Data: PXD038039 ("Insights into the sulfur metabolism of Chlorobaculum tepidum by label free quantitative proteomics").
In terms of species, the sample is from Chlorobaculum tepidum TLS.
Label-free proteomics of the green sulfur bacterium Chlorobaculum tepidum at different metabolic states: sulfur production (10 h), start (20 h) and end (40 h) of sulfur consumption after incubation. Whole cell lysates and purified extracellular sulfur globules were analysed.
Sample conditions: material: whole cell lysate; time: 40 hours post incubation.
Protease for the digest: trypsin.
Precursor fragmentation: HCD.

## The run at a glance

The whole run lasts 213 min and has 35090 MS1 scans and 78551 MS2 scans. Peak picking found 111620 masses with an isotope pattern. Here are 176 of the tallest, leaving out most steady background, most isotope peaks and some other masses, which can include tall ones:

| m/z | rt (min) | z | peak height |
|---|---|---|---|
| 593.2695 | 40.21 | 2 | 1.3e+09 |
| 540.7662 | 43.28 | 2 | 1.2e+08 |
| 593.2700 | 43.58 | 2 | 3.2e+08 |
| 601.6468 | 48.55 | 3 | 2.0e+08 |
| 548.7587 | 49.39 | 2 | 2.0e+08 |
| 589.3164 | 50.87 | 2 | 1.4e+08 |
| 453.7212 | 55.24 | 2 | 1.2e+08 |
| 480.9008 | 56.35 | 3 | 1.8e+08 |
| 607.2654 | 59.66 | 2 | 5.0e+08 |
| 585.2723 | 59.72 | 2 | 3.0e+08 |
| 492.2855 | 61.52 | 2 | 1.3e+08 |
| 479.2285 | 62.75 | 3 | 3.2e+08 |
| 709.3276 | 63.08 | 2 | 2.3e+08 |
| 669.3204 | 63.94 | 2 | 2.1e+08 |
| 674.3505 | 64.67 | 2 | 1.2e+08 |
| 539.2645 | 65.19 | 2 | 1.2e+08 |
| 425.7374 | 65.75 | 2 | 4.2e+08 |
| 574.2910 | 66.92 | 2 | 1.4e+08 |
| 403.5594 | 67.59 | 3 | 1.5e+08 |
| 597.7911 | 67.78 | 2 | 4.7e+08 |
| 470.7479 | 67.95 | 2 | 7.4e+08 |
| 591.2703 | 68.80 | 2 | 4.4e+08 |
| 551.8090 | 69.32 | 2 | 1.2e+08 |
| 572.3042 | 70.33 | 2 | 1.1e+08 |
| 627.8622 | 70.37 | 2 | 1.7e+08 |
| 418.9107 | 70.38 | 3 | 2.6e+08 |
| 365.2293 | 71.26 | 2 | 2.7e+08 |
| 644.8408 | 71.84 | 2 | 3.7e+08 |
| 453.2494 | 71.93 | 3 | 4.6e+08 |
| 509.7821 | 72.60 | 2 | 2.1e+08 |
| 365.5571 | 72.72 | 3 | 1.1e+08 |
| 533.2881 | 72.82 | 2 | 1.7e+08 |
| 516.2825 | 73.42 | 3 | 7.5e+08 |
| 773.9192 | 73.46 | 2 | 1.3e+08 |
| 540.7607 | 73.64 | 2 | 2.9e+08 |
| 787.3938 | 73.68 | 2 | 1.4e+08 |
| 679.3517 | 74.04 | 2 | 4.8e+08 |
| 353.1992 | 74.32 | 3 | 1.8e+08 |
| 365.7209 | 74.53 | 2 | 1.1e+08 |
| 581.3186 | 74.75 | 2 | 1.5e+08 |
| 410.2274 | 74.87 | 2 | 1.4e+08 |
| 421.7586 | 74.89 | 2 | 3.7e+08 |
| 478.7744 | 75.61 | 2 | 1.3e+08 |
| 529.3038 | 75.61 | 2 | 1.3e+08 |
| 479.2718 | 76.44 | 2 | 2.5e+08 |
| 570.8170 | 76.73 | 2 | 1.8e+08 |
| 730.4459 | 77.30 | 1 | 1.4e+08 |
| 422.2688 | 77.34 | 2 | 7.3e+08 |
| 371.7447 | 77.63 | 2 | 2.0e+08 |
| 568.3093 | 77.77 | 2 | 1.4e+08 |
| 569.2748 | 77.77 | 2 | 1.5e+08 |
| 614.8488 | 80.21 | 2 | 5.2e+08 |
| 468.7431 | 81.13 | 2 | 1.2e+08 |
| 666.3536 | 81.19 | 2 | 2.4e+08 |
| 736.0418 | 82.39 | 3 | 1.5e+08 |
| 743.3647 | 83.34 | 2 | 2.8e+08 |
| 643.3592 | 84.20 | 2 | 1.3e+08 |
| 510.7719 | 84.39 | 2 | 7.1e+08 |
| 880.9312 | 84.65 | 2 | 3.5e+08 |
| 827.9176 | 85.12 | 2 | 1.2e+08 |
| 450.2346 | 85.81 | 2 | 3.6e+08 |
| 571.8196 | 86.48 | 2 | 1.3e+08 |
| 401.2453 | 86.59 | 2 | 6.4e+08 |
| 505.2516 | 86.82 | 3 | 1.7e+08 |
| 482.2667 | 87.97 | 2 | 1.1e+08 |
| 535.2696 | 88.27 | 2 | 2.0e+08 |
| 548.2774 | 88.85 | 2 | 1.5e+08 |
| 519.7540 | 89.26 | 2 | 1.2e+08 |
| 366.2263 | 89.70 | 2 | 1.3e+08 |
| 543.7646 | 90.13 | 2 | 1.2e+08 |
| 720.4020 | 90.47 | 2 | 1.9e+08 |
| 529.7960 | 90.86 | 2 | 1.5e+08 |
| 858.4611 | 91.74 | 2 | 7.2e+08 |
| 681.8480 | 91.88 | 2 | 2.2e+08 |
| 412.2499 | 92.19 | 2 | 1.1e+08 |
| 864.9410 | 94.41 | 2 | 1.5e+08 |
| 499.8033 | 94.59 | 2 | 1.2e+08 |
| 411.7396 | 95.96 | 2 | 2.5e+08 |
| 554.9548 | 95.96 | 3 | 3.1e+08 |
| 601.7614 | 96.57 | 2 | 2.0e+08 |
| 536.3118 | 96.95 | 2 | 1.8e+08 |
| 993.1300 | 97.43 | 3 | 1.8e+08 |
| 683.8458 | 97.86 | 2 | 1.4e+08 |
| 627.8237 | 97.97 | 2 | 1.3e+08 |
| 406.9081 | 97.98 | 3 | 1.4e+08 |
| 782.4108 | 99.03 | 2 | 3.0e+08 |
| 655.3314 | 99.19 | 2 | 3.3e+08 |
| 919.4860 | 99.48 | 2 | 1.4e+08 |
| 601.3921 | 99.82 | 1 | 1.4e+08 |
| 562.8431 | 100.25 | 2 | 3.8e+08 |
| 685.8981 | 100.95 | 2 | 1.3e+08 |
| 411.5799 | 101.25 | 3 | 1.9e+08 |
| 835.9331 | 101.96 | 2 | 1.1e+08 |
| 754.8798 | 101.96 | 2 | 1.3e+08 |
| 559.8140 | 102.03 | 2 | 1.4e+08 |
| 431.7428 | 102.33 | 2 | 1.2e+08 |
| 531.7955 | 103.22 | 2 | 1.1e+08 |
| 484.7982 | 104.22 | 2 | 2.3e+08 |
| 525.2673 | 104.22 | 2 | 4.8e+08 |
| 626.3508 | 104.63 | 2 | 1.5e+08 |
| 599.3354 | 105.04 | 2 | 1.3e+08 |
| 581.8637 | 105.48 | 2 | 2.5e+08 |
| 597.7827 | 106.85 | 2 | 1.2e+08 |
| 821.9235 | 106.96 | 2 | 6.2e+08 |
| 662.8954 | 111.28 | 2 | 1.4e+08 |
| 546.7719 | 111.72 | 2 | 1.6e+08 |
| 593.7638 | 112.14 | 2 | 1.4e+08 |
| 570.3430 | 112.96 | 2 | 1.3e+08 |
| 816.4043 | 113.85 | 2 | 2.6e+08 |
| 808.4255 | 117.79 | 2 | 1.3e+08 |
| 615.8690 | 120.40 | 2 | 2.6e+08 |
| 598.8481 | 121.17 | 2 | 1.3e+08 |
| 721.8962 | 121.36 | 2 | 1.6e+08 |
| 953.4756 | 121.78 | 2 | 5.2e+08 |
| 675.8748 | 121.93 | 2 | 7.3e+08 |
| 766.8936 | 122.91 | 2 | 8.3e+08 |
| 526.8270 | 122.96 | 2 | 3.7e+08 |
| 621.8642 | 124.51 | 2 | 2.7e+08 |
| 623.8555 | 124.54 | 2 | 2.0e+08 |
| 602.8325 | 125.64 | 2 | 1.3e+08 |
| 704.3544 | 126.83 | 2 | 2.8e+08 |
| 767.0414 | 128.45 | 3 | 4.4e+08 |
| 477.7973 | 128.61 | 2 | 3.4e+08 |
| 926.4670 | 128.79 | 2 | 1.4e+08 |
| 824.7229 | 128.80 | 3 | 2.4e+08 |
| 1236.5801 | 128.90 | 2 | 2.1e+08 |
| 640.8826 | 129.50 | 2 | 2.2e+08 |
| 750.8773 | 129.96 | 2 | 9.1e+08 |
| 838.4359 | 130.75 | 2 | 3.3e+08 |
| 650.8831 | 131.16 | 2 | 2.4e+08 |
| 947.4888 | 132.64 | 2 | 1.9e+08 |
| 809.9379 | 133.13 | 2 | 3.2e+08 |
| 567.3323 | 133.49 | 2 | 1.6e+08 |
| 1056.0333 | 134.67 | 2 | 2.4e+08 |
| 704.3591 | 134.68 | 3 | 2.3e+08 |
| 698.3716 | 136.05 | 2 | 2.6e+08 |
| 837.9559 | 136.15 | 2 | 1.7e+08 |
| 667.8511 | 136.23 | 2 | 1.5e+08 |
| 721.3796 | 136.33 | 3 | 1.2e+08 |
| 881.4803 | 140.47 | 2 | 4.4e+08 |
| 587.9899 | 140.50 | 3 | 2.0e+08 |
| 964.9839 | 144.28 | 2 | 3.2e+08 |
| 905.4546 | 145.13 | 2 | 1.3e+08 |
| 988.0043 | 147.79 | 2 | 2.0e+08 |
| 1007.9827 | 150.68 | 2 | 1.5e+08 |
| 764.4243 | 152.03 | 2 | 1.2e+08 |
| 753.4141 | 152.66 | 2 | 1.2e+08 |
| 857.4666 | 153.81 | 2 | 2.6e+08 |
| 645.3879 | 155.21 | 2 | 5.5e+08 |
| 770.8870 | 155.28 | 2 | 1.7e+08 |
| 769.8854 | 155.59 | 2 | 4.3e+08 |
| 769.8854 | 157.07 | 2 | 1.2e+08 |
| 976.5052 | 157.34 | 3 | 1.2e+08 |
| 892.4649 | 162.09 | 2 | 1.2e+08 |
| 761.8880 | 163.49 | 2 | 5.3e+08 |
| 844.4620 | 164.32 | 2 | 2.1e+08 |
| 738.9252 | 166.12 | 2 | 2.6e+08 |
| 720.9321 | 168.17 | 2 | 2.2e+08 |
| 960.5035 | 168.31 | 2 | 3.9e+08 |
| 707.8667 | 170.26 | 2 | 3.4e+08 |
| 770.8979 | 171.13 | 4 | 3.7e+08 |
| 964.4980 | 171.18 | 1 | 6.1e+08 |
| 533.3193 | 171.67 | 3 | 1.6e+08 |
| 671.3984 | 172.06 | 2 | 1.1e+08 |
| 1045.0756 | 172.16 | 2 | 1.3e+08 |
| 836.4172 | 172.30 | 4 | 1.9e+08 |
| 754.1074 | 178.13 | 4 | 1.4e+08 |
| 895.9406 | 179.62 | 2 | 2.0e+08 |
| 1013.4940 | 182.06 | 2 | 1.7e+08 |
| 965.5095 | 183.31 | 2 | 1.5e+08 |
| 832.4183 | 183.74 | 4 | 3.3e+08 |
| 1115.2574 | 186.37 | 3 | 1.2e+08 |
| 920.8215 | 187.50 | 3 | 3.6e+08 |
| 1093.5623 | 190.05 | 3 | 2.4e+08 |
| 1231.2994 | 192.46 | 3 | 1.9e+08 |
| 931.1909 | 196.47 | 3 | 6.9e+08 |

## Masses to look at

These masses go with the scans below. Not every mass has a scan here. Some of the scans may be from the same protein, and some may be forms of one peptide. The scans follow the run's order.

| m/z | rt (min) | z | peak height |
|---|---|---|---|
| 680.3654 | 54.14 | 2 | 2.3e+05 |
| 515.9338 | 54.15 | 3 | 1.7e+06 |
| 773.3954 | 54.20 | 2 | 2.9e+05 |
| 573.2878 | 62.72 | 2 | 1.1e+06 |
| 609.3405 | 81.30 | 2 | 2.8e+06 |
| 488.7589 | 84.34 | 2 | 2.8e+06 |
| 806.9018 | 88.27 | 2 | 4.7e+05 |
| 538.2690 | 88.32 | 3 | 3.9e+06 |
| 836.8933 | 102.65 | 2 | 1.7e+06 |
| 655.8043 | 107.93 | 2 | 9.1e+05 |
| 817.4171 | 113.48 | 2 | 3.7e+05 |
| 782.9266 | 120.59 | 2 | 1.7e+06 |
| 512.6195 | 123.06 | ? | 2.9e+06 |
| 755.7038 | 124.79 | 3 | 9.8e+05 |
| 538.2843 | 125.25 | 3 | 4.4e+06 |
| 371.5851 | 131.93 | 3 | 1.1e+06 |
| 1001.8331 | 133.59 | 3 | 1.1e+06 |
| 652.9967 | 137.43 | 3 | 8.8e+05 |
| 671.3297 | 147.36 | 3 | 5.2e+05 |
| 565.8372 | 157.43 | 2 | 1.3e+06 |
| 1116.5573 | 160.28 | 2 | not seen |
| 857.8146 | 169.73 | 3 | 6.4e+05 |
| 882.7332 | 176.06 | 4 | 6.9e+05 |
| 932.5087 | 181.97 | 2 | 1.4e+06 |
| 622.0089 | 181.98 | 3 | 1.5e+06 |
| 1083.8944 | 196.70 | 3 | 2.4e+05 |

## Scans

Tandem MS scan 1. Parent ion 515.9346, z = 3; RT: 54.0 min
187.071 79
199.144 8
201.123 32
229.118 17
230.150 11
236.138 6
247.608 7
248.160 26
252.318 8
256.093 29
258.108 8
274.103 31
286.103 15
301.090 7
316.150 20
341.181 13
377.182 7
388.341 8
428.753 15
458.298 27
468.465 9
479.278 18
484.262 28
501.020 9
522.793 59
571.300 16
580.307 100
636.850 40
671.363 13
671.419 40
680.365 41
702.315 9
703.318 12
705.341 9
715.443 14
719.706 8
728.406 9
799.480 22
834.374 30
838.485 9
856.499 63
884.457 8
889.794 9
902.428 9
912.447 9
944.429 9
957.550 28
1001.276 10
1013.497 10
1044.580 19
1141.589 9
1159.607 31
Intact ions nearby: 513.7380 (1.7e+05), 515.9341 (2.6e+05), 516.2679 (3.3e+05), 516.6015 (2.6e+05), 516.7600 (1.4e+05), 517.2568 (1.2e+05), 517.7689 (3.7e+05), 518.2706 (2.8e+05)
Fragment matches: 248.160: y2 | 458.298: y4 | 671.419: y6 | 799.480: y7 | 856.499: y8 | 428.753: y8^2+ | 957.550: y9 | 479.278: y9^2+ | 1044.580: y10 | 522.793: y10^2+ | 1159.607: y11 | 580.307: y11^2+ | 636.850: y12^2+ | 680.365: y13^2+ | 187.071: b2 | 274.103: b3 | 230.150: y2-H2O | 838.485: y8-H2O | 1141.589: y11-H2O | 571.300: y11-H2O^2+ | 671.363: y13-H2O^2+ | 256.093: b3-H2O | 201.123: int. SL | 229.118: int. LD | 316.150: int. SLD
ID: DASLDSTGQGRPLTK
Estimated confidence: 99%
Other candidates: none

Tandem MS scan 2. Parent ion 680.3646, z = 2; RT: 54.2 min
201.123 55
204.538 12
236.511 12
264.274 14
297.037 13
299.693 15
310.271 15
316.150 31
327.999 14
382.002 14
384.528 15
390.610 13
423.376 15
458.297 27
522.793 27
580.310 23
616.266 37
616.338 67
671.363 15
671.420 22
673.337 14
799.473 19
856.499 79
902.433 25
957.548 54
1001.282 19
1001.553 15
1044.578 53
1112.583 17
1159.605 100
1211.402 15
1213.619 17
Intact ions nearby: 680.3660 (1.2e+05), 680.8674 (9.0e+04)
Against scan 1, this peptide measures about 186.07 Da lighter. The two peak together, so the shorter may have broken off the longer in the ion source. The peaks in common include that scan's y6, y7, y8, y9, y10, y10^2+, y11 and y11^2+.
Fragment matches: 458.297: y4 | 671.420: y6 | 799.473: y7 | 856.499: y8 | 957.548: y9 | 1044.578: y10 | 522.793: y10^2+ | 1159.605: y11 | 580.310: y11^2+ | 201.123: b2 | 316.150: b3 | 902.433: b9 | 1213.619: b12 | 671.363: precursor-H2O^2+
ID: SLDSTGQGRPLTK
Estimated confidence: 99%
Other candidates: none

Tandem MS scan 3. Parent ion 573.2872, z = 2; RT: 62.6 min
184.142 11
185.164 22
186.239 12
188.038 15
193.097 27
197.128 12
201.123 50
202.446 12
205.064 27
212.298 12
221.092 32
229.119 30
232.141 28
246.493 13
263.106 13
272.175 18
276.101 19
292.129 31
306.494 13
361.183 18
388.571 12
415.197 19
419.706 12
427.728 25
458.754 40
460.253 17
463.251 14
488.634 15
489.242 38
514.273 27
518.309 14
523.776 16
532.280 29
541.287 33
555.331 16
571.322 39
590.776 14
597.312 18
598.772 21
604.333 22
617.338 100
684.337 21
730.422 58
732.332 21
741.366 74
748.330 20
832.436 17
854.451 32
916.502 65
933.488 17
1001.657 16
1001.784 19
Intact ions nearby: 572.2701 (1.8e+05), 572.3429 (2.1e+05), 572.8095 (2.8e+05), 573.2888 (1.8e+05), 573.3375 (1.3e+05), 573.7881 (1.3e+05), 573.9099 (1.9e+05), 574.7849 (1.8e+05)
Fragment matches: 460.253: y4 | 597.312: y5 | 684.337: y6 | 741.366: y7 | 854.451: y8 | 427.728: y8^2+ | 463.251: y9^2+ | 221.092: b2 | 292.129: b3 | 193.097: a2
ID: GYALGSHGIDR
Estimated confidence: 99%
Other candidates: none

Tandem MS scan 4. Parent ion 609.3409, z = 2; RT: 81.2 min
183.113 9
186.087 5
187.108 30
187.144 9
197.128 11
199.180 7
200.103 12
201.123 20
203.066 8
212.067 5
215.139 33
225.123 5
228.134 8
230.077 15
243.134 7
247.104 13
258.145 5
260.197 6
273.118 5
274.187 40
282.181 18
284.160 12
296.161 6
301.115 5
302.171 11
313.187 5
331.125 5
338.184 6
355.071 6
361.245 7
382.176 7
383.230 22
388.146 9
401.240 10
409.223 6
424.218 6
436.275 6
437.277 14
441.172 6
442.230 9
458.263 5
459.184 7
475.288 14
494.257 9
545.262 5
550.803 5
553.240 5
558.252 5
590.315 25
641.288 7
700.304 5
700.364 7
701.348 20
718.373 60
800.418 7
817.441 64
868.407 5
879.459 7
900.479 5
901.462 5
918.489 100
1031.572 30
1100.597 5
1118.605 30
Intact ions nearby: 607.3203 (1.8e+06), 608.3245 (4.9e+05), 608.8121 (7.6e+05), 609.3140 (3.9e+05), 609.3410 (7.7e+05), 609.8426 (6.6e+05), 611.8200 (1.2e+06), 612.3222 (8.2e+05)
Fragment matches: 260.197: y2 | 361.245: y3 | 475.288: y4 | 590.315: y5 | 718.373: y6 | 817.441: y7 | 409.223: y7^2+ | 918.489: y8 | 1031.572: y9 | 1118.605: y10 | 187.108: b2 | 401.240: b4 | 458.263: y4-NH3 | 700.364: y6-H2O | 701.348: y6-NH3 | 800.418: y7-NH3 | 900.479: y8-H2O | 901.462: y8-NH3 | 1100.597: y10-H2O | 550.803: y10-H2O^2+ | 282.181: b3-H2O | 383.230: b4-H2O | 183.113: int. SL-H2O | 187.144: int. LT-CO | 197.128: int. LT-H2O | 201.123: int. SL | 215.139: int. LT | 228.134: int. VQ | 230.077: int. DN | 284.160: int. SLT-H2O | 302.171: int. SLT | 331.125: int. DNT | 459.184: int. QDNT
ID: VSLTVQDNTIK
Estimated confidence: 99%
Other candidates: none

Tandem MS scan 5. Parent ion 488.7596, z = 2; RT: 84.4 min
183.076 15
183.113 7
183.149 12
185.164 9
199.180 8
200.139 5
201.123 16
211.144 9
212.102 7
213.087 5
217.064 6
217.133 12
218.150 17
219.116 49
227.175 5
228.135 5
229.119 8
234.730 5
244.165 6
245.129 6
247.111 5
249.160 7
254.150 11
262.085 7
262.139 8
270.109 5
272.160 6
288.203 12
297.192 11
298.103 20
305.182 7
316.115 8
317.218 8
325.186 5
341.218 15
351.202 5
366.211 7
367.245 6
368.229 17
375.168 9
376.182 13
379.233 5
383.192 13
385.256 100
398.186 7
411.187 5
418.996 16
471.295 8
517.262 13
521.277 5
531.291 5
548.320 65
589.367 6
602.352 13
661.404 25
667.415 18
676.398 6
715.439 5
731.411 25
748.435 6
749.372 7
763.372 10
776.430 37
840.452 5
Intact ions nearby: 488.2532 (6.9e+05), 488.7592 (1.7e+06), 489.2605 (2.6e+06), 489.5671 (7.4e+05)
Fragment matches: 288.203: y2 | 385.256: y3 | 548.320: y4 | 661.404: y5 | 776.430: y6 | 316.115: b3 | 367.245: y3-H2O | 368.229: y3-NH3 | 531.291: y4-NH3 | 183.076: b2-H2O | 298.103: b3-H2O | 411.187: b4-H2O
ID: EADLYPIR
Estimated confidence: 99%
Other candidates: none

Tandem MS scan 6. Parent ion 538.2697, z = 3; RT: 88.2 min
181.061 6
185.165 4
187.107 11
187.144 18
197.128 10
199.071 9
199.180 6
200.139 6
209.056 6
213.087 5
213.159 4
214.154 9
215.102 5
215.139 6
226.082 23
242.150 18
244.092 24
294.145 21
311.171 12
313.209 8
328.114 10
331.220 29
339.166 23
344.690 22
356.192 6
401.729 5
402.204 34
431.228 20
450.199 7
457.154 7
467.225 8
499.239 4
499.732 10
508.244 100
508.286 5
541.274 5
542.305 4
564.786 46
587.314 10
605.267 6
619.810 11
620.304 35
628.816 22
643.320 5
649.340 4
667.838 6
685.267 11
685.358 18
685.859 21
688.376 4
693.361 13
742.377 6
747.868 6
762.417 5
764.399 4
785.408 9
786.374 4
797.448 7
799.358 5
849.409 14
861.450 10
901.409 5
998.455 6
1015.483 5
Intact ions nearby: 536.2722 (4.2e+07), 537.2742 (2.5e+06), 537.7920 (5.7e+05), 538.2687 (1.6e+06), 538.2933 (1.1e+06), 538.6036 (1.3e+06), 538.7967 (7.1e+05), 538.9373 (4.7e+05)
Fragment matches: 331.220: y2 | 688.376: y5 | 344.690: y5^2+ | 402.204: y6^2+ | 1015.483: y8 | 508.244: y8^2+ | 564.786: y9^2+ | 628.816: y10^2+ | 685.358: y11^2+ | 742.377: y12^2+ | 244.092: b2 | 313.209: y2-H2O | 542.305: y4-NH3 | 786.374: y6-NH3 | 901.409: y7-NH3 | 998.455: y8-NH3 | 499.239: y8-H2O^2+ | 499.732: y8-NH3^2+ | 619.810: y10-H2O^2+ | 620.304: y10-NH3^2+ | 226.082: b2-H2O | 339.166: b3-H2O | 467.225: b4-H2O | 213.087: int. PD | 214.154: int. LQ-CO | 242.150: int. LQ | 328.114: int. PDD | 356.192: int. NLQ | 457.154: int. PDDE | 685.267: int. PDDEID | 685.859: y11^2+ isotope
ID: ENLQLPDDEIDRR
Estimated confidence: 99%
Other candidates: none

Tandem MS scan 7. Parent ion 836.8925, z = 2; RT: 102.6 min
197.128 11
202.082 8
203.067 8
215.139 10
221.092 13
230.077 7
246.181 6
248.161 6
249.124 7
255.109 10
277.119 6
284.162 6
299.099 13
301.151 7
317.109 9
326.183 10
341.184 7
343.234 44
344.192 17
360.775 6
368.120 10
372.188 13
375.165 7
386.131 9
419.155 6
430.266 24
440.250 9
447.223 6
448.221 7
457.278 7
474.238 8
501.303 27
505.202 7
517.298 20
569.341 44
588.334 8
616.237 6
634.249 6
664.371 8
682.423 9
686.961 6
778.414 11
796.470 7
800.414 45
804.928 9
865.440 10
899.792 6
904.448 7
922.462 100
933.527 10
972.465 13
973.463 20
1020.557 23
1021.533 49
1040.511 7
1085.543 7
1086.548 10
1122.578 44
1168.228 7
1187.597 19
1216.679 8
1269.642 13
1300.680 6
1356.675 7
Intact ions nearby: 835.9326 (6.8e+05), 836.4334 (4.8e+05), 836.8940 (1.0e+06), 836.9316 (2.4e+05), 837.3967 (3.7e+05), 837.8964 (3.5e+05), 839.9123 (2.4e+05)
Fragment matches: 246.181: y2 | 343.234: y3 | 430.266: y4 | 517.298: y5 | 664.371: y6 | 778.414: y7 | 865.440: y8 | 922.462: y9 | 1021.533: y10 | 1122.578: y11 | 1269.642: y12 | 1356.675: y13 | 203.067: b2 | 317.109: b4 | 904.448: y9-H2O | 299.099: b4-H2O | 386.131: b5-H2O | 634.249: b7-H2O | 197.128: int. PV | 202.082: int. SN | 230.077: int. DGG | 249.124: int. FT | 284.162: int. SPV
ID: SDGGSFTVGSNFSSPVK
Estimated confidence: 99%
Other candidates: none
Likely also present: AGSGVLTLGDPDSPGVTK [z=2] - 248.161: y2 | 372.188: b5 | 501.303: y5 | 588.334: y6 | 800.414: y8 | 972.465: y10 | 1085.543: y11

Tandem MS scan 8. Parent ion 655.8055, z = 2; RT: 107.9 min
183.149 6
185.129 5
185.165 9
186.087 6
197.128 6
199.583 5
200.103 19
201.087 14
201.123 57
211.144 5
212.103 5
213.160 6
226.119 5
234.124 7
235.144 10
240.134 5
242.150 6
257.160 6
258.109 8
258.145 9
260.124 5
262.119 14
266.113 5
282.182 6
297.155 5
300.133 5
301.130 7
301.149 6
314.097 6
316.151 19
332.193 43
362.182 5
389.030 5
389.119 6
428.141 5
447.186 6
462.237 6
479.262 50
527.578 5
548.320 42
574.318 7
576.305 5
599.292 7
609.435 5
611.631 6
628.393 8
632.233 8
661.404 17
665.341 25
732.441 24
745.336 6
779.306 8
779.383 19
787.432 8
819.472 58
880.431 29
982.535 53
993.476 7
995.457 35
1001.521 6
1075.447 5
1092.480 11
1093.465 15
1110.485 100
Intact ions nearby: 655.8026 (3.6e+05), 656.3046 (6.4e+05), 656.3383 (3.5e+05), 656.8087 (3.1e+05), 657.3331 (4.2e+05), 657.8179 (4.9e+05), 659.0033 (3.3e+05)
Fragment matches: 332.193: y3 | 479.262: y4 | 665.341: y5 | 779.383: y6 | 880.431: y7 | 995.457: y8 | 1110.485: y9 | 201.123: b2 | 316.151: b3 | 257.160: y2-H2O | 258.145: y2-NH3 | 462.237: y4-NH3 | 1092.480: y9-H2O | 1093.465: y9-NH3 | 186.087: int. GQ | 301.130: int. NW
ID: SLDDTNWFGQK
Estimated confidence: 99%
Other candidates: none

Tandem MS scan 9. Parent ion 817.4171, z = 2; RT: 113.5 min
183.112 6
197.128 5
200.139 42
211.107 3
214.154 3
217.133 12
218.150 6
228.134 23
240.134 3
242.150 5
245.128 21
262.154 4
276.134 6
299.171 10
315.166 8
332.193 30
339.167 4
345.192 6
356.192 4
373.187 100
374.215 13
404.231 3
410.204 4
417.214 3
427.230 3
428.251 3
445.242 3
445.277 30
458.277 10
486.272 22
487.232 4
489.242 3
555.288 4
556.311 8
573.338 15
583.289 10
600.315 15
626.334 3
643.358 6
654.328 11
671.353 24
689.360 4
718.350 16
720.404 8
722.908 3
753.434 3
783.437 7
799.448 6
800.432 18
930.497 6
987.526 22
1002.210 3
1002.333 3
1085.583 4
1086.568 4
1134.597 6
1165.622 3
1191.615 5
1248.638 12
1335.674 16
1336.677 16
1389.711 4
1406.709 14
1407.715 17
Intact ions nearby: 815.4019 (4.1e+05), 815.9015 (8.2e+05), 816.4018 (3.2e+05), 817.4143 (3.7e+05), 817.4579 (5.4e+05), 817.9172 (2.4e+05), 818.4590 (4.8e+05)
Fragment matches: 374.215: y4 | 489.242: y5 | 718.350: y7 | 930.497: y9 | 987.526: y10 | 1134.597: y11 | 1191.615: y12 | 1248.638: y13 | 1335.674: y14 | 1406.709: y15 | 228.134: b2 | 299.171: b3 | 211.107: b2-NH3 | 200.139: a2 | 1336.677: y14 isotope | 1407.715: y15 isotope
ID: NIASGGFGLVTQDAAGR
Estimated confidence: 99%
Other candidates: none

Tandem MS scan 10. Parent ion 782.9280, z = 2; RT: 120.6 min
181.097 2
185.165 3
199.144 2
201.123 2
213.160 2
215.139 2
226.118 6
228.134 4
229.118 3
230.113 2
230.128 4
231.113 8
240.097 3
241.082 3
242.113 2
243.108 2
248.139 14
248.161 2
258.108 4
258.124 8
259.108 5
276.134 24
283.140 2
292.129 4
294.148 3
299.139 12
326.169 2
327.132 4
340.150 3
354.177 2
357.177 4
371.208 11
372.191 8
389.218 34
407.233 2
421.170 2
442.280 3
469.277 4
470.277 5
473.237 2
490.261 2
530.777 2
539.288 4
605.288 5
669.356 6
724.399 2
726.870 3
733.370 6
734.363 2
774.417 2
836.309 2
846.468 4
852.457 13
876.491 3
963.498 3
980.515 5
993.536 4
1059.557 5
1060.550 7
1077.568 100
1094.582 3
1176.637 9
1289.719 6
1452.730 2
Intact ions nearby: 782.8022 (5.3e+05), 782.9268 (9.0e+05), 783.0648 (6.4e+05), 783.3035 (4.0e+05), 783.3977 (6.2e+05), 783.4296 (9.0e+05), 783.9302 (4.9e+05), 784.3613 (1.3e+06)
Fragment matches: 724.399: y6 | 852.457: y8 | 980.515: y9 | 1077.568: y10 | 539.288: y10^2+ | 1176.637: y11 | 1289.719: y12 | 276.134: b2 | 389.218: b3 | 963.498: y9-NH3 | 1059.557: y10-H2O | 1060.550: y10-NH3 | 530.777: y10-NH3^2+ | 258.124: b2-H2O | 259.108: b2-NH3 | 371.208: b3-H2O | 372.191: b3-NH3 | 470.277: b4-H2O | 248.139: a2 | 774.417: precursor-NH3^2+ | 185.165: int. LV-CO | 199.144: int. VV | 201.123: int. TV | 213.160: int. LV | 226.118: int. PQ | 283.140: int. PQG | 354.177: int. PQGA
ID: QFLVPQGASYTVVR
Estimated confidence: 90%
Other candidates: none
Likely also present: YYQEVVLTEQTFIKDQNTK [z=3] - 248.161: y2 | 327.132: b2 | 490.261: y4 | 605.288: y5 | 846.468: y7 | 993.536: y8 | 1094.582: y9 | 1452.730: y12

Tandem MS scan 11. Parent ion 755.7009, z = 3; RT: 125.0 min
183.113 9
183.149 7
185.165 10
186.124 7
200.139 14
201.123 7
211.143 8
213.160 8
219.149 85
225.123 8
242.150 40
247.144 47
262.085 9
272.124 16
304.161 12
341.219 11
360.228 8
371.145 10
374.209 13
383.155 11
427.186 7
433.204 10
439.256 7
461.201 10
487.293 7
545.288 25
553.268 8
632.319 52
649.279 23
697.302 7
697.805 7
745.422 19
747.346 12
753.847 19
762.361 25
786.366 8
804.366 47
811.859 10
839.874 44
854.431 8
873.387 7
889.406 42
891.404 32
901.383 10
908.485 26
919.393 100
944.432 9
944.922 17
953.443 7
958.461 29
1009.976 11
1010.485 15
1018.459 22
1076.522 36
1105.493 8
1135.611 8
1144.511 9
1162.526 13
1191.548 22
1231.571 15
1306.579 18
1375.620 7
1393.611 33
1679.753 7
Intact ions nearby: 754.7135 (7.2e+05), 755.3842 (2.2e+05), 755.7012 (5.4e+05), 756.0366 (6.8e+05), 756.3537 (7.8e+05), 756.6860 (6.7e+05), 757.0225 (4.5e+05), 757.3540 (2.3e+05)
Fragment matches: 304.161: y2 | 433.204: y3 | 649.279: y5 | 762.361: y6 | 891.404: y7 | 1076.522: y9 | 1191.548: y10 | 1306.579: y11 | 1393.611: y12 | 697.302: y12^2+ | 753.847: y13^2+ | 839.874: y15^2+ | 889.406: y16^2+ | 953.443: y17^2+ | 1009.976: y18^2+ | 247.144: b2 | 360.228: b3 | 873.387: y7-H2O | 944.432: y17-H2O^2+ | 944.922: y17-NH3^2+ | 219.149: a2 | 183.113: int. LS-H2O | 185.165: int. VI-CO | 186.124: int. GK | 201.123: int. LS | 213.160: int. VI | 242.150: int. IQ | 272.124: int. VGD | 341.219: int. VIQ | 697.805: y12^2+ isotope | 1010.485: y18^2+ isotope
ID: FVIQVGDLSDDGKEISEEER
Estimated confidence: 99%
Other candidates: none

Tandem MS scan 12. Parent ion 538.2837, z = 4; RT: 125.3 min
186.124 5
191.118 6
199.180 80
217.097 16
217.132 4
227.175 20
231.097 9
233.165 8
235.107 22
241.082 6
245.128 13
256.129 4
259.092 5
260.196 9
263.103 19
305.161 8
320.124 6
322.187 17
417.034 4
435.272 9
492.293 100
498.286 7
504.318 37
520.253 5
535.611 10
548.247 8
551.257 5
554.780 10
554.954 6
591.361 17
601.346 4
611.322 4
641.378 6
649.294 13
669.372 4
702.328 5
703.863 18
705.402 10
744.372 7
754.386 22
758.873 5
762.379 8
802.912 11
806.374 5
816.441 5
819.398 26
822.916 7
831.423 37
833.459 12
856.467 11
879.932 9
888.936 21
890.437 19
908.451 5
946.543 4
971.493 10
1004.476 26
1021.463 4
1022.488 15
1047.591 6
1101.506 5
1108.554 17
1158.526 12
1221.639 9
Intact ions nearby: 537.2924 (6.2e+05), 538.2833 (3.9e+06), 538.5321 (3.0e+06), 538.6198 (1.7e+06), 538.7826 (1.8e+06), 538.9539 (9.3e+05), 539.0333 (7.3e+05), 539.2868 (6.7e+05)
Fragment matches: 260.196: y2 | 504.318: y4 | 641.378: y5 | 856.467: y7 | 971.493: y8 | 1108.554: y9 | 554.780: y9^2+ | 1221.639: y10 | 611.322: y10^2+ | 703.863: y12^2+ | 754.386: y13^2+ | 802.912: y14^2+ | 535.611: y14^3+ | 831.423: y15^2+ | 888.936: y16^2+ | 227.175: b2 | 822.916: y15-NH3^2+ | 879.932: y16-H2O^2+ | 199.180: a2 | 217.132: int. PF-CO | 235.107: int. FD-CO | 245.128: int. PF | 256.129: int. GPT | 263.103: int. FD | 320.124: int. FDG
ID: IIFDGPTGQLHDSQHPFIK
Estimated confidence: 99%
Other candidates: none
Likely also present: EELGHTLGANVGIFR [z=3] - 259.092: b2 | 322.187: y2 | 435.272: y3 | 492.293: y4 | 591.361: y5 | 705.402: y6 | 833.459: y8 | 908.451: b9 | 946.543: y9 | 1022.488: b10 | 1047.591: y10

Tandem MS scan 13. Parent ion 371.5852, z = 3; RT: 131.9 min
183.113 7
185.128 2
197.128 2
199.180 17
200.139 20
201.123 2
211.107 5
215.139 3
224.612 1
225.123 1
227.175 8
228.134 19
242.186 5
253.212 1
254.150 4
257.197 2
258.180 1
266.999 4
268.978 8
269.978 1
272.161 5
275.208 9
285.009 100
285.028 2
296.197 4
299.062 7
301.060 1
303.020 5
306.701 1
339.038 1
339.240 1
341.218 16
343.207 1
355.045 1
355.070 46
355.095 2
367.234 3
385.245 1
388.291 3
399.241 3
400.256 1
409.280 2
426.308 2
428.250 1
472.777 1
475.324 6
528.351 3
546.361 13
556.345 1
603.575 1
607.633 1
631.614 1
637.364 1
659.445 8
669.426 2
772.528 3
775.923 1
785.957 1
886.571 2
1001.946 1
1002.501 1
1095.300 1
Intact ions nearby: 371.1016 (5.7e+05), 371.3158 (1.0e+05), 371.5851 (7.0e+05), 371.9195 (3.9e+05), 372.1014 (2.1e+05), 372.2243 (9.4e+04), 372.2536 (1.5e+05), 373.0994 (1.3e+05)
Fragment matches: 275.208: y2 | 388.291: y3 | 475.324: y4 | 546.361: y5 | 659.445: y6 | 772.528: y7 | 886.571: y8 | 296.197: y8^3+ | 227.175: b2 | 341.218: b3 | 257.197: y2-H2O | 258.180: y2-NH3 | 528.351: y5-H2O | 199.180: a2 | 254.150: int. IAS-H2O | 272.161: int. IAS | 385.245: int. LIAS | 400.256: int. ASLK
ID: ILNLIASLKK
Estimated confidence: 99%
Other candidates: none

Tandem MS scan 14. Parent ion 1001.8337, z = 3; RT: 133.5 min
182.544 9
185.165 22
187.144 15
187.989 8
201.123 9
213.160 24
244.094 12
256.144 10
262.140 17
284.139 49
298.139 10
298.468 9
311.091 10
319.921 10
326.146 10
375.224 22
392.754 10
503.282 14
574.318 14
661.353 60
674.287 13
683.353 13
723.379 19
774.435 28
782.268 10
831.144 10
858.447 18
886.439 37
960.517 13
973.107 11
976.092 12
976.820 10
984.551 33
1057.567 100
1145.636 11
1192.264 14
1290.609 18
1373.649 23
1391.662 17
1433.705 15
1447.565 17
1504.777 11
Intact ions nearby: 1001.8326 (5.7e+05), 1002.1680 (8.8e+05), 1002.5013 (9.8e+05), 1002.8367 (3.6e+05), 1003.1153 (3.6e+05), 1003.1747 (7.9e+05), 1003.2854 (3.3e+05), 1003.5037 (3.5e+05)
Fragment matches: 262.140: y2 | 375.224: y3 | 503.282: y4 | 574.318: y5 | 661.353: y6 | 774.435: y7 | 960.517: y8 | 1057.567: y9 | 213.160: b2 | 723.379: b7 | 886.439: b8 | 1290.609: b12 | 1391.662: b13 | 1373.649: b13-H2O | 185.165: a2 | 858.447: a8 | 201.123: int. IS | 244.094: int. DQ | 256.144: int. PW-CO | 284.139: int. PW | 326.146: int. STH | 683.353: int. PWISAQ
ID: LVANSTHYPSGYTIADQQPWISAQLDK
Estimated confidence: 99%
Other candidates: none

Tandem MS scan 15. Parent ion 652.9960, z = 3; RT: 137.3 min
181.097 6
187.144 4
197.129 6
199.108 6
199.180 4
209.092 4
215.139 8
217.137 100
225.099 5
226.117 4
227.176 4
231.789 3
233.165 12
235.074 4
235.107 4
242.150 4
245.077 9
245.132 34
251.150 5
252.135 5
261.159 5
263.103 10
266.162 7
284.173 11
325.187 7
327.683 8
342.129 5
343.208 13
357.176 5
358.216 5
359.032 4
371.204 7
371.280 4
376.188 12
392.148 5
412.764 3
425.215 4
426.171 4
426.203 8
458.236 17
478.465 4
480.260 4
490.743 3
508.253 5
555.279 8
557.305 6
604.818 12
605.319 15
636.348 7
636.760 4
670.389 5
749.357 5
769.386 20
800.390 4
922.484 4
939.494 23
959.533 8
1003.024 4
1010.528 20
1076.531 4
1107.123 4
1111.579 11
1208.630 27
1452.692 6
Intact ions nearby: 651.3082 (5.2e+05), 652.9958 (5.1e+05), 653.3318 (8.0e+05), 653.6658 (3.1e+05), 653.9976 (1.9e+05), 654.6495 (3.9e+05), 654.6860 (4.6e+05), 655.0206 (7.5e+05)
Fragment matches: 284.173: y2 | 371.204: y3 | 458.236: y4 | 557.305: y5 | 327.683: y6^2+ | 769.386: y7 | 939.494: y9 | 1010.528: y10 | 1111.579: y11 | 1208.630: y12 | 604.818: y12^2+ | 1452.692: y14 | 800.390: y15^2+ | 245.132: b2 | 358.216: b3 | 749.357: b6 | 266.162: y2-H2O | 636.348: y6-H2O | 376.188: y7-H2O^2+ | 217.137: a2 | 181.097: int. PT-H2O | 197.129: int. PV | 199.108: int. PT | 199.180: int. IL-CO | 225.099: int. SH | 227.176: int. IL | 233.165: int. LF-CO | 235.107: int. FD-CO | 242.150: int. AGL | 245.077: int. DE | 261.159: int. LF | 263.103: int. FD | 342.129: int. DEP | 357.176: int. AGLD | 392.148: int. FDE | 508.253: int. PVSSH | 555.279: int. PTAGLD | 605.319: y12^2+ isotope
ID: MILFDEPTAGLDPVSSHK
Estimated confidence: 99%
Other candidates: none

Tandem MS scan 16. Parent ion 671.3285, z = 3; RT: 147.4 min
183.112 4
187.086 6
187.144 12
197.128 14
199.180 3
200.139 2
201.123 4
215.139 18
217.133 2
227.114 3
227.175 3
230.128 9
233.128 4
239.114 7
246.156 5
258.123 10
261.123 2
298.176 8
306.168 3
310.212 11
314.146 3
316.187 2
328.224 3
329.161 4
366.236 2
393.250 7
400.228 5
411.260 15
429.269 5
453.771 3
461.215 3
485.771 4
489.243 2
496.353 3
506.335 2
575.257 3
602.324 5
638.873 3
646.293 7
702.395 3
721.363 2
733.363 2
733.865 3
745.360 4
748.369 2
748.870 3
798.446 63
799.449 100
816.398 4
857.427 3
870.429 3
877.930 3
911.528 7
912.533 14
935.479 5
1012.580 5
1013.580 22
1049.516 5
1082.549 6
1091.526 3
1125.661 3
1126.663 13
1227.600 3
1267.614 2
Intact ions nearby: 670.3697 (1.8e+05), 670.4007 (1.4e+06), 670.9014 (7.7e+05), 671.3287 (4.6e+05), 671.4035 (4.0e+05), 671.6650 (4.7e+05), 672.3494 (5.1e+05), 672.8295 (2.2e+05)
Fragment matches: 227.114: y2 | 314.146: y3 | 461.215: y4 | 575.257: y5 | 646.293: y6 | 745.360: y7 | 816.398: y8 | 1091.526: y11 | 877.930: y17^2+ | 258.123: b2 | 329.161: b3 | 1049.516: b10 | 1267.614: b12 | 230.128: a2
ID: AWAVLNHEGAFAVANFSAH
Estimated confidence: 90%
Other candidates: none
Likely also present: LTLTLPVINEAR [z=2] - 215.139: b2 | 246.156: y2 | 328.224: b3 | 429.269: b4 | 489.243: y4 | 602.324: y5 | 798.446: y7 | 911.528: y8 | 1012.580: y9 | 1125.661: y10

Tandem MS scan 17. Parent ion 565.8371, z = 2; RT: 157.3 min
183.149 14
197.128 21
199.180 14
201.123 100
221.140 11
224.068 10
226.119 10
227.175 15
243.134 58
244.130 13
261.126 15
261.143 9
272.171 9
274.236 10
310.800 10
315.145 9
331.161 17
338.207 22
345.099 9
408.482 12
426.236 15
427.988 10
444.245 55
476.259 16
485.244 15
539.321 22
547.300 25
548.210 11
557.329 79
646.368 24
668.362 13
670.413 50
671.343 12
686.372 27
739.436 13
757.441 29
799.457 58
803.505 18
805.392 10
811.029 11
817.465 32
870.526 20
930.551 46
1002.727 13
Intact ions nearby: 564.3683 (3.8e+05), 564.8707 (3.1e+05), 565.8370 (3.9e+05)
Fragment matches: 261.143: y2 | 817.465: y7 | 930.551: y8 | 201.123: b2 | 757.441: b7 | 870.526: b8 | 243.134: y2-H2O | 799.457: y7-H2O | 739.436: b7-H2O | 557.329: precursor-NH3^2+ | 199.180: int. IL-CO | 227.175: int. IL | 244.130: int. DK | 331.161: int. SDK | 444.245: int. LSDK
ID: SILSDKILEL
Estimated confidence: 90%
Other candidates: none

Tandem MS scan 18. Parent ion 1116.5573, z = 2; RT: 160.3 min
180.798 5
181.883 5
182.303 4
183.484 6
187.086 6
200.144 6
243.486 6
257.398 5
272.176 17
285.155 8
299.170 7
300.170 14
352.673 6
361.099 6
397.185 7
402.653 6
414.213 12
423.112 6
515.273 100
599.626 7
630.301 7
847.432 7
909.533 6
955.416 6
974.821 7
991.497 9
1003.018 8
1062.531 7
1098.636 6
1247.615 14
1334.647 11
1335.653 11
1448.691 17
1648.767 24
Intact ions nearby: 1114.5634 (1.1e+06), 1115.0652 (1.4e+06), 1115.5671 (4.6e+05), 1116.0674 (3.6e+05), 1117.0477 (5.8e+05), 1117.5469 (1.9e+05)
Fragment matches: 515.273: y4 | 630.301: y5 | 991.497: y8 | 1062.531: y9 | 1247.615: y12 | 1334.647: y13 | 1448.691: y14 | 1648.767: y16 | 300.170: b2 | 414.213: b3 | 397.185: b3-NH3 | 272.176: a2 | 285.155: int. NAV | 299.170: int. LNA | 1335.653: y13 isotope
ID: WLNAVEANSGGAATFIDGPWR
Estimated confidence: 90%
Other candidates: none

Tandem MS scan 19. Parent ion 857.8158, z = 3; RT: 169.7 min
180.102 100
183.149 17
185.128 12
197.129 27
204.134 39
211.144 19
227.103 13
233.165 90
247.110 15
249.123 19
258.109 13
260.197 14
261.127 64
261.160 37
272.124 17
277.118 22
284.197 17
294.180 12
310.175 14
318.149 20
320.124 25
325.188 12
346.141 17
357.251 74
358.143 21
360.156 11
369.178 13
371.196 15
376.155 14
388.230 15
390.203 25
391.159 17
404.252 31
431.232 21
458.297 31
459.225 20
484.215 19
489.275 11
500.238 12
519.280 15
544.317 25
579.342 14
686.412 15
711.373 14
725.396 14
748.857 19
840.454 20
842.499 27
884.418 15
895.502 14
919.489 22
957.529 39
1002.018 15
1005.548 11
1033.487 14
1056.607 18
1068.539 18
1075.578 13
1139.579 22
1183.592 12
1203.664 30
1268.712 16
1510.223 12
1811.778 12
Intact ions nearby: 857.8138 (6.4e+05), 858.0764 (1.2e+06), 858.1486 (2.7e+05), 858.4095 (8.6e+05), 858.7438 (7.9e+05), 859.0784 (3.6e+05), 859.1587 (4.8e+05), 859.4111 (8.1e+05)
Fragment matches: 260.197: y2 | 357.251: y3 | 458.297: y4 | 686.412: y6 | 842.499: y8 | 957.529: y9 | 1056.607: y10 | 1203.664: y11 | 261.127: b2 | 431.232: b4 | 544.317: b5 | 1268.712: b12 | 1005.548: y19-NH3^2+ | 197.129: b2-CH4SO | 272.124: int. VDG | 284.197: int. LGL | 318.149: int. M[Oxidation]LG | 371.196: int. VDGV | 484.215: int. PNSGQ
ID: LM[Oxidation]LGLIKPNSGQVFVDGVDITPLK isolated at M+1
Estimated confidence: 99%
Other candidates: none

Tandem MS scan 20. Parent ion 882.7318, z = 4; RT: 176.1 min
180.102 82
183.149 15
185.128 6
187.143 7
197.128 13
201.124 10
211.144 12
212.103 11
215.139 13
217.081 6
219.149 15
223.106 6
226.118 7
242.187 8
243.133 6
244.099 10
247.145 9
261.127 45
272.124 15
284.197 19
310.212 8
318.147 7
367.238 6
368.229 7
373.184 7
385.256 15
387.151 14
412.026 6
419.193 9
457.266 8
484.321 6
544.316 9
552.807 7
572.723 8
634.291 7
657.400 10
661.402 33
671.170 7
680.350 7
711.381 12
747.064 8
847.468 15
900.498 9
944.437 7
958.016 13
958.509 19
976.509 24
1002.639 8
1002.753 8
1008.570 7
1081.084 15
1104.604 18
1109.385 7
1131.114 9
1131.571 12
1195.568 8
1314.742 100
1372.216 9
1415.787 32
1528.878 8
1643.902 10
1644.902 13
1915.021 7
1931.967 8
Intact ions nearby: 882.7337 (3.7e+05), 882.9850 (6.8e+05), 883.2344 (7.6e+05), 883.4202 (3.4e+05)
Fragment matches: 385.256: y3 | 661.402: y5 | 847.468: y7 | 976.509: y8 | 1104.604: y9 | 552.807: y9^2+ | 1314.742: y11 | 1415.787: y12 | 1528.878: y13 | 1643.902: y14 | 900.498: y16^2+ | 1915.021: y17 | 958.016: y17^2+ | 1081.084: y19^2+ | 1372.216: y25^2+ | 261.127: b2 | 544.316: b5 | 657.400: b6 | 368.229: y3-NH3 | 197.128: b2-CH4SO | 310.212: b3-CH4SO | 183.149: int. PL-CO | 187.143: int. IT-CO | 211.144: int. PL | 212.103: int. PN | 215.139: int. IT | 219.149: int. VF-CO | 242.187: int. IK | 247.145: int. VF | 272.124: int. VDG | 284.197: int. LGL | 318.147: int. M[Oxidation]LG | 387.151: int. DGVD | 419.193: int. FVDG | 958.509: y17^2+ isotope | 1644.902: y14 isotope
ID: LM[Oxidation]LGLIKPNSGQVFVDGVDITPLKEADLYPIR
Estimated confidence: 99%
Other candidates: none

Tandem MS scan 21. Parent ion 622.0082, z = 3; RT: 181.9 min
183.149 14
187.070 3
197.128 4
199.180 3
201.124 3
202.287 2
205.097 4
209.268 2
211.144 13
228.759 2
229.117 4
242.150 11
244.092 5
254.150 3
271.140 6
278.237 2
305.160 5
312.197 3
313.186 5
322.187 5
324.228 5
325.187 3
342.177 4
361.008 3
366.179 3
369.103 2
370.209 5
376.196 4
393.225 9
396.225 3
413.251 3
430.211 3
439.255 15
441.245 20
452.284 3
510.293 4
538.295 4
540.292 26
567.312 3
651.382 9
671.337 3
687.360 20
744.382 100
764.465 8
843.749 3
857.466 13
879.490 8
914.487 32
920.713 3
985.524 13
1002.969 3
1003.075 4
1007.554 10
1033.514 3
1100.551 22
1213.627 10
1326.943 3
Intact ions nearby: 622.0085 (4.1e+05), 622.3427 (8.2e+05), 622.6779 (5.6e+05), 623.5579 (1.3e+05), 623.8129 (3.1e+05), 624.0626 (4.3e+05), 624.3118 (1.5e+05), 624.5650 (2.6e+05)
Fragment matches: 322.187: y2 | 393.225: y3 | 540.292: y4 | 687.360: y5 | 744.382: y6 | 857.466: y7 | 914.487: y8 | 985.524: y9 | 1100.551: y10 | 1213.627: y11 | 242.150: b3 | 313.186: b4 | 441.245: b5 | 538.295: b6 | 651.382: b7 | 764.465: b8 | 879.490: b9 | 1007.554: b11 | 305.160: y2-NH3 | 376.196: y3-NH3 | 413.251: a5 | 183.149: int. PL-CO | 187.070: int. DA | 201.124: int. ID-CO | 205.097: int. GF | 211.144: int. PL | 229.117: int. ID | 244.092: int. DAG | 271.140: int. AAQ | 324.228: int. PLI | 342.177: int. AAAQ | 366.179: int. FFA | 439.255: int. PLID | 452.284: int. QPLI | 510.293: int. PLIDA | 567.312: int. PLIDAG
ID: VAAAQPLIDAGIGFFAFR
Estimated confidence: 99%
Other candidates: none

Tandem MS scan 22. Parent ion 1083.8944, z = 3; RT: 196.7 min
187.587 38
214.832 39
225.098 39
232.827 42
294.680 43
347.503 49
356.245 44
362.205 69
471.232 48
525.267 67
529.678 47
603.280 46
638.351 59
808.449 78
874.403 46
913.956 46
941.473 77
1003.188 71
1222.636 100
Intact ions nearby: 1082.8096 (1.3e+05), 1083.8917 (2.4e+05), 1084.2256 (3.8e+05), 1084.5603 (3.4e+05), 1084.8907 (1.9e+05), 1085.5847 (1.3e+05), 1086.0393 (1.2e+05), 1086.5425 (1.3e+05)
Fragment matches: 362.205: y3 | 525.267: y4 | 638.351: y5 | 808.449: y7 | 1222.636: y11 | 913.956: b17-NH3^2+
ID: SNDLGAVFVTHIIDDVFAIADEVAVLYQSK
Estimated confidence: 60%
Other candidates: none

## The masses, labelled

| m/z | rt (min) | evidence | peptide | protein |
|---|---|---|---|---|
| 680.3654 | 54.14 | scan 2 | SLDSTGQGRPLTK | Calcineurin-like phosphoesterase domain-containing protein (Q8KEG4) |
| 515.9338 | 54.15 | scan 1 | DASLDSTGQGRPLTK | Calcineurin-like phosphoesterase domain-containing protein (Q8KEG4) |
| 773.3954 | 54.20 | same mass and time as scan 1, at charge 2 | DASLDSTGQGRPLTK | Calcineurin-like phosphoesterase domain-containing protein (Q8KEG4) |
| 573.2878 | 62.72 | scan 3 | GYALGSHGIDR | Calcineurin-like phosphoesterase domain-containing protein (Q8KEG4) |
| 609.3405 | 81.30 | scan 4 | VSLTVQDNTIK | ABC transporter, ATP-binding protein (Q8KFK0) |
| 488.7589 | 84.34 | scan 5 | EADLYPIR | ABC transporter, ATP-binding protein (Q8KFK0) |
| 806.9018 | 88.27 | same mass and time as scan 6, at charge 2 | ENLQLPDDEIDRR | ABC transporter, ATP-binding protein (Q8KFK0) |
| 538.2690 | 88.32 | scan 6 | ENLQLPDDEIDRR | ABC transporter, ATP-binding protein (Q8KFK0) |
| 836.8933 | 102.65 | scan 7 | SDGGSFTVGSNFSSPVK | Calcineurin-like phosphoesterase domain-containing protein (Q8KEG4) |
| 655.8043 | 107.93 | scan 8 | SLDDTNWFGQK | Calcineurin-like phosphoesterase domain-containing protein (Q8KEG4) |
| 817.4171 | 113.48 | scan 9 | NIASGGFGLVTQDAAGR | Calcineurin-like phosphoesterase domain-containing protein (Q8KEG4) |
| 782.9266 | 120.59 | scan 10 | QFLVPQGASYTVVR | Calcineurin-like phosphoesterase domain-containing protein (Q8KEG4) |
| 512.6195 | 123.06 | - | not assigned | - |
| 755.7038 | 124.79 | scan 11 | FVIQVGDLSDDGKEISEEER | Calcineurin-like phosphoesterase domain-containing protein (Q8KEG4) |
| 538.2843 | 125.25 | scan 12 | IIFDGPTGQLHDSQHPFIK | ABC transporter, ATP-binding protein (Q8KFK0) |
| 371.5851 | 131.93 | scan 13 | ILNLIASLKK | ABC transporter, ATP-binding protein (Q8KFK0) |
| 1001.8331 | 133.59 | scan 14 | LVANSTHYPSGYTIADQQPWISAQLDK | Calcineurin-like phosphoesterase domain-containing protein (Q8KEG4) |
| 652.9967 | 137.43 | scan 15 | MILFDEPTAGLDPVSSHK | ABC transporter, ATP-binding protein (Q8KFK0) |
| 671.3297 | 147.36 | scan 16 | AWAVLNHEGAFAVANFSAH | Calcineurin-like phosphoesterase domain-containing protein (Q8KEG4) |
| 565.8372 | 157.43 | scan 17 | SILSDKILEL | ABC transporter, ATP-binding protein (Q8KFK0) |
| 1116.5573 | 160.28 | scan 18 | WLNAVEANSGGAATFIDGPWR | Calcineurin-like phosphoesterase domain-containing protein (Q8KEG4) |
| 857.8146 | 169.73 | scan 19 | LM[Oxidation]LGLIKPNSGQVFVDGVDITPLK isolated at M+1 | ABC transporter, ATP-binding protein (Q8KFK0) |
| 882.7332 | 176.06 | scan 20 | LM[Oxidation]LGLIKPNSGQVFVDGVDITPLKEADLYPIR | ABC transporter, ATP-binding protein (Q8KFK0) |
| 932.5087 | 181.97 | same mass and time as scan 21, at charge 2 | VAAAQPLIDAGIGFFAFR | Calcineurin-like phosphoesterase domain-containing protein (Q8KEG4) |
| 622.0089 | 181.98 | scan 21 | VAAAQPLIDAGIGFFAFR | Calcineurin-like phosphoesterase domain-containing protein (Q8KEG4) |
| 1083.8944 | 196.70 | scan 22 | SNDLGAVFVTHIIDDVFAIADEVAVLYQSK (uncertain) | ABC transporter, ATP-binding protein (Q8KFK0), if the peptide is right |

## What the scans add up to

- Scans 1, 2, 3, 7, 8, 9, 10, 11, 14, 16, 18 and 21: 12 peptides of Calcineurin-like phosphoesterase domain-containing protein (CT0725, Q8KEG4). These scans cover residues 75-112, 144-160, 195-221, 312-322, 396-409, 430-444, 499-536, 538-548 and 553-571 of its 571 residues.
- Scans 4, 5, 6, 12, 13, 15, 17, 19 and 20: 9 peptides of ABC transporter, ATP-binding protein (CT0326, Q8KFK0). These scans cover residues 20-30, 46-77, 105-117, 158-185 and 216-244 of its 244 residues. Scan 22 may belong here too.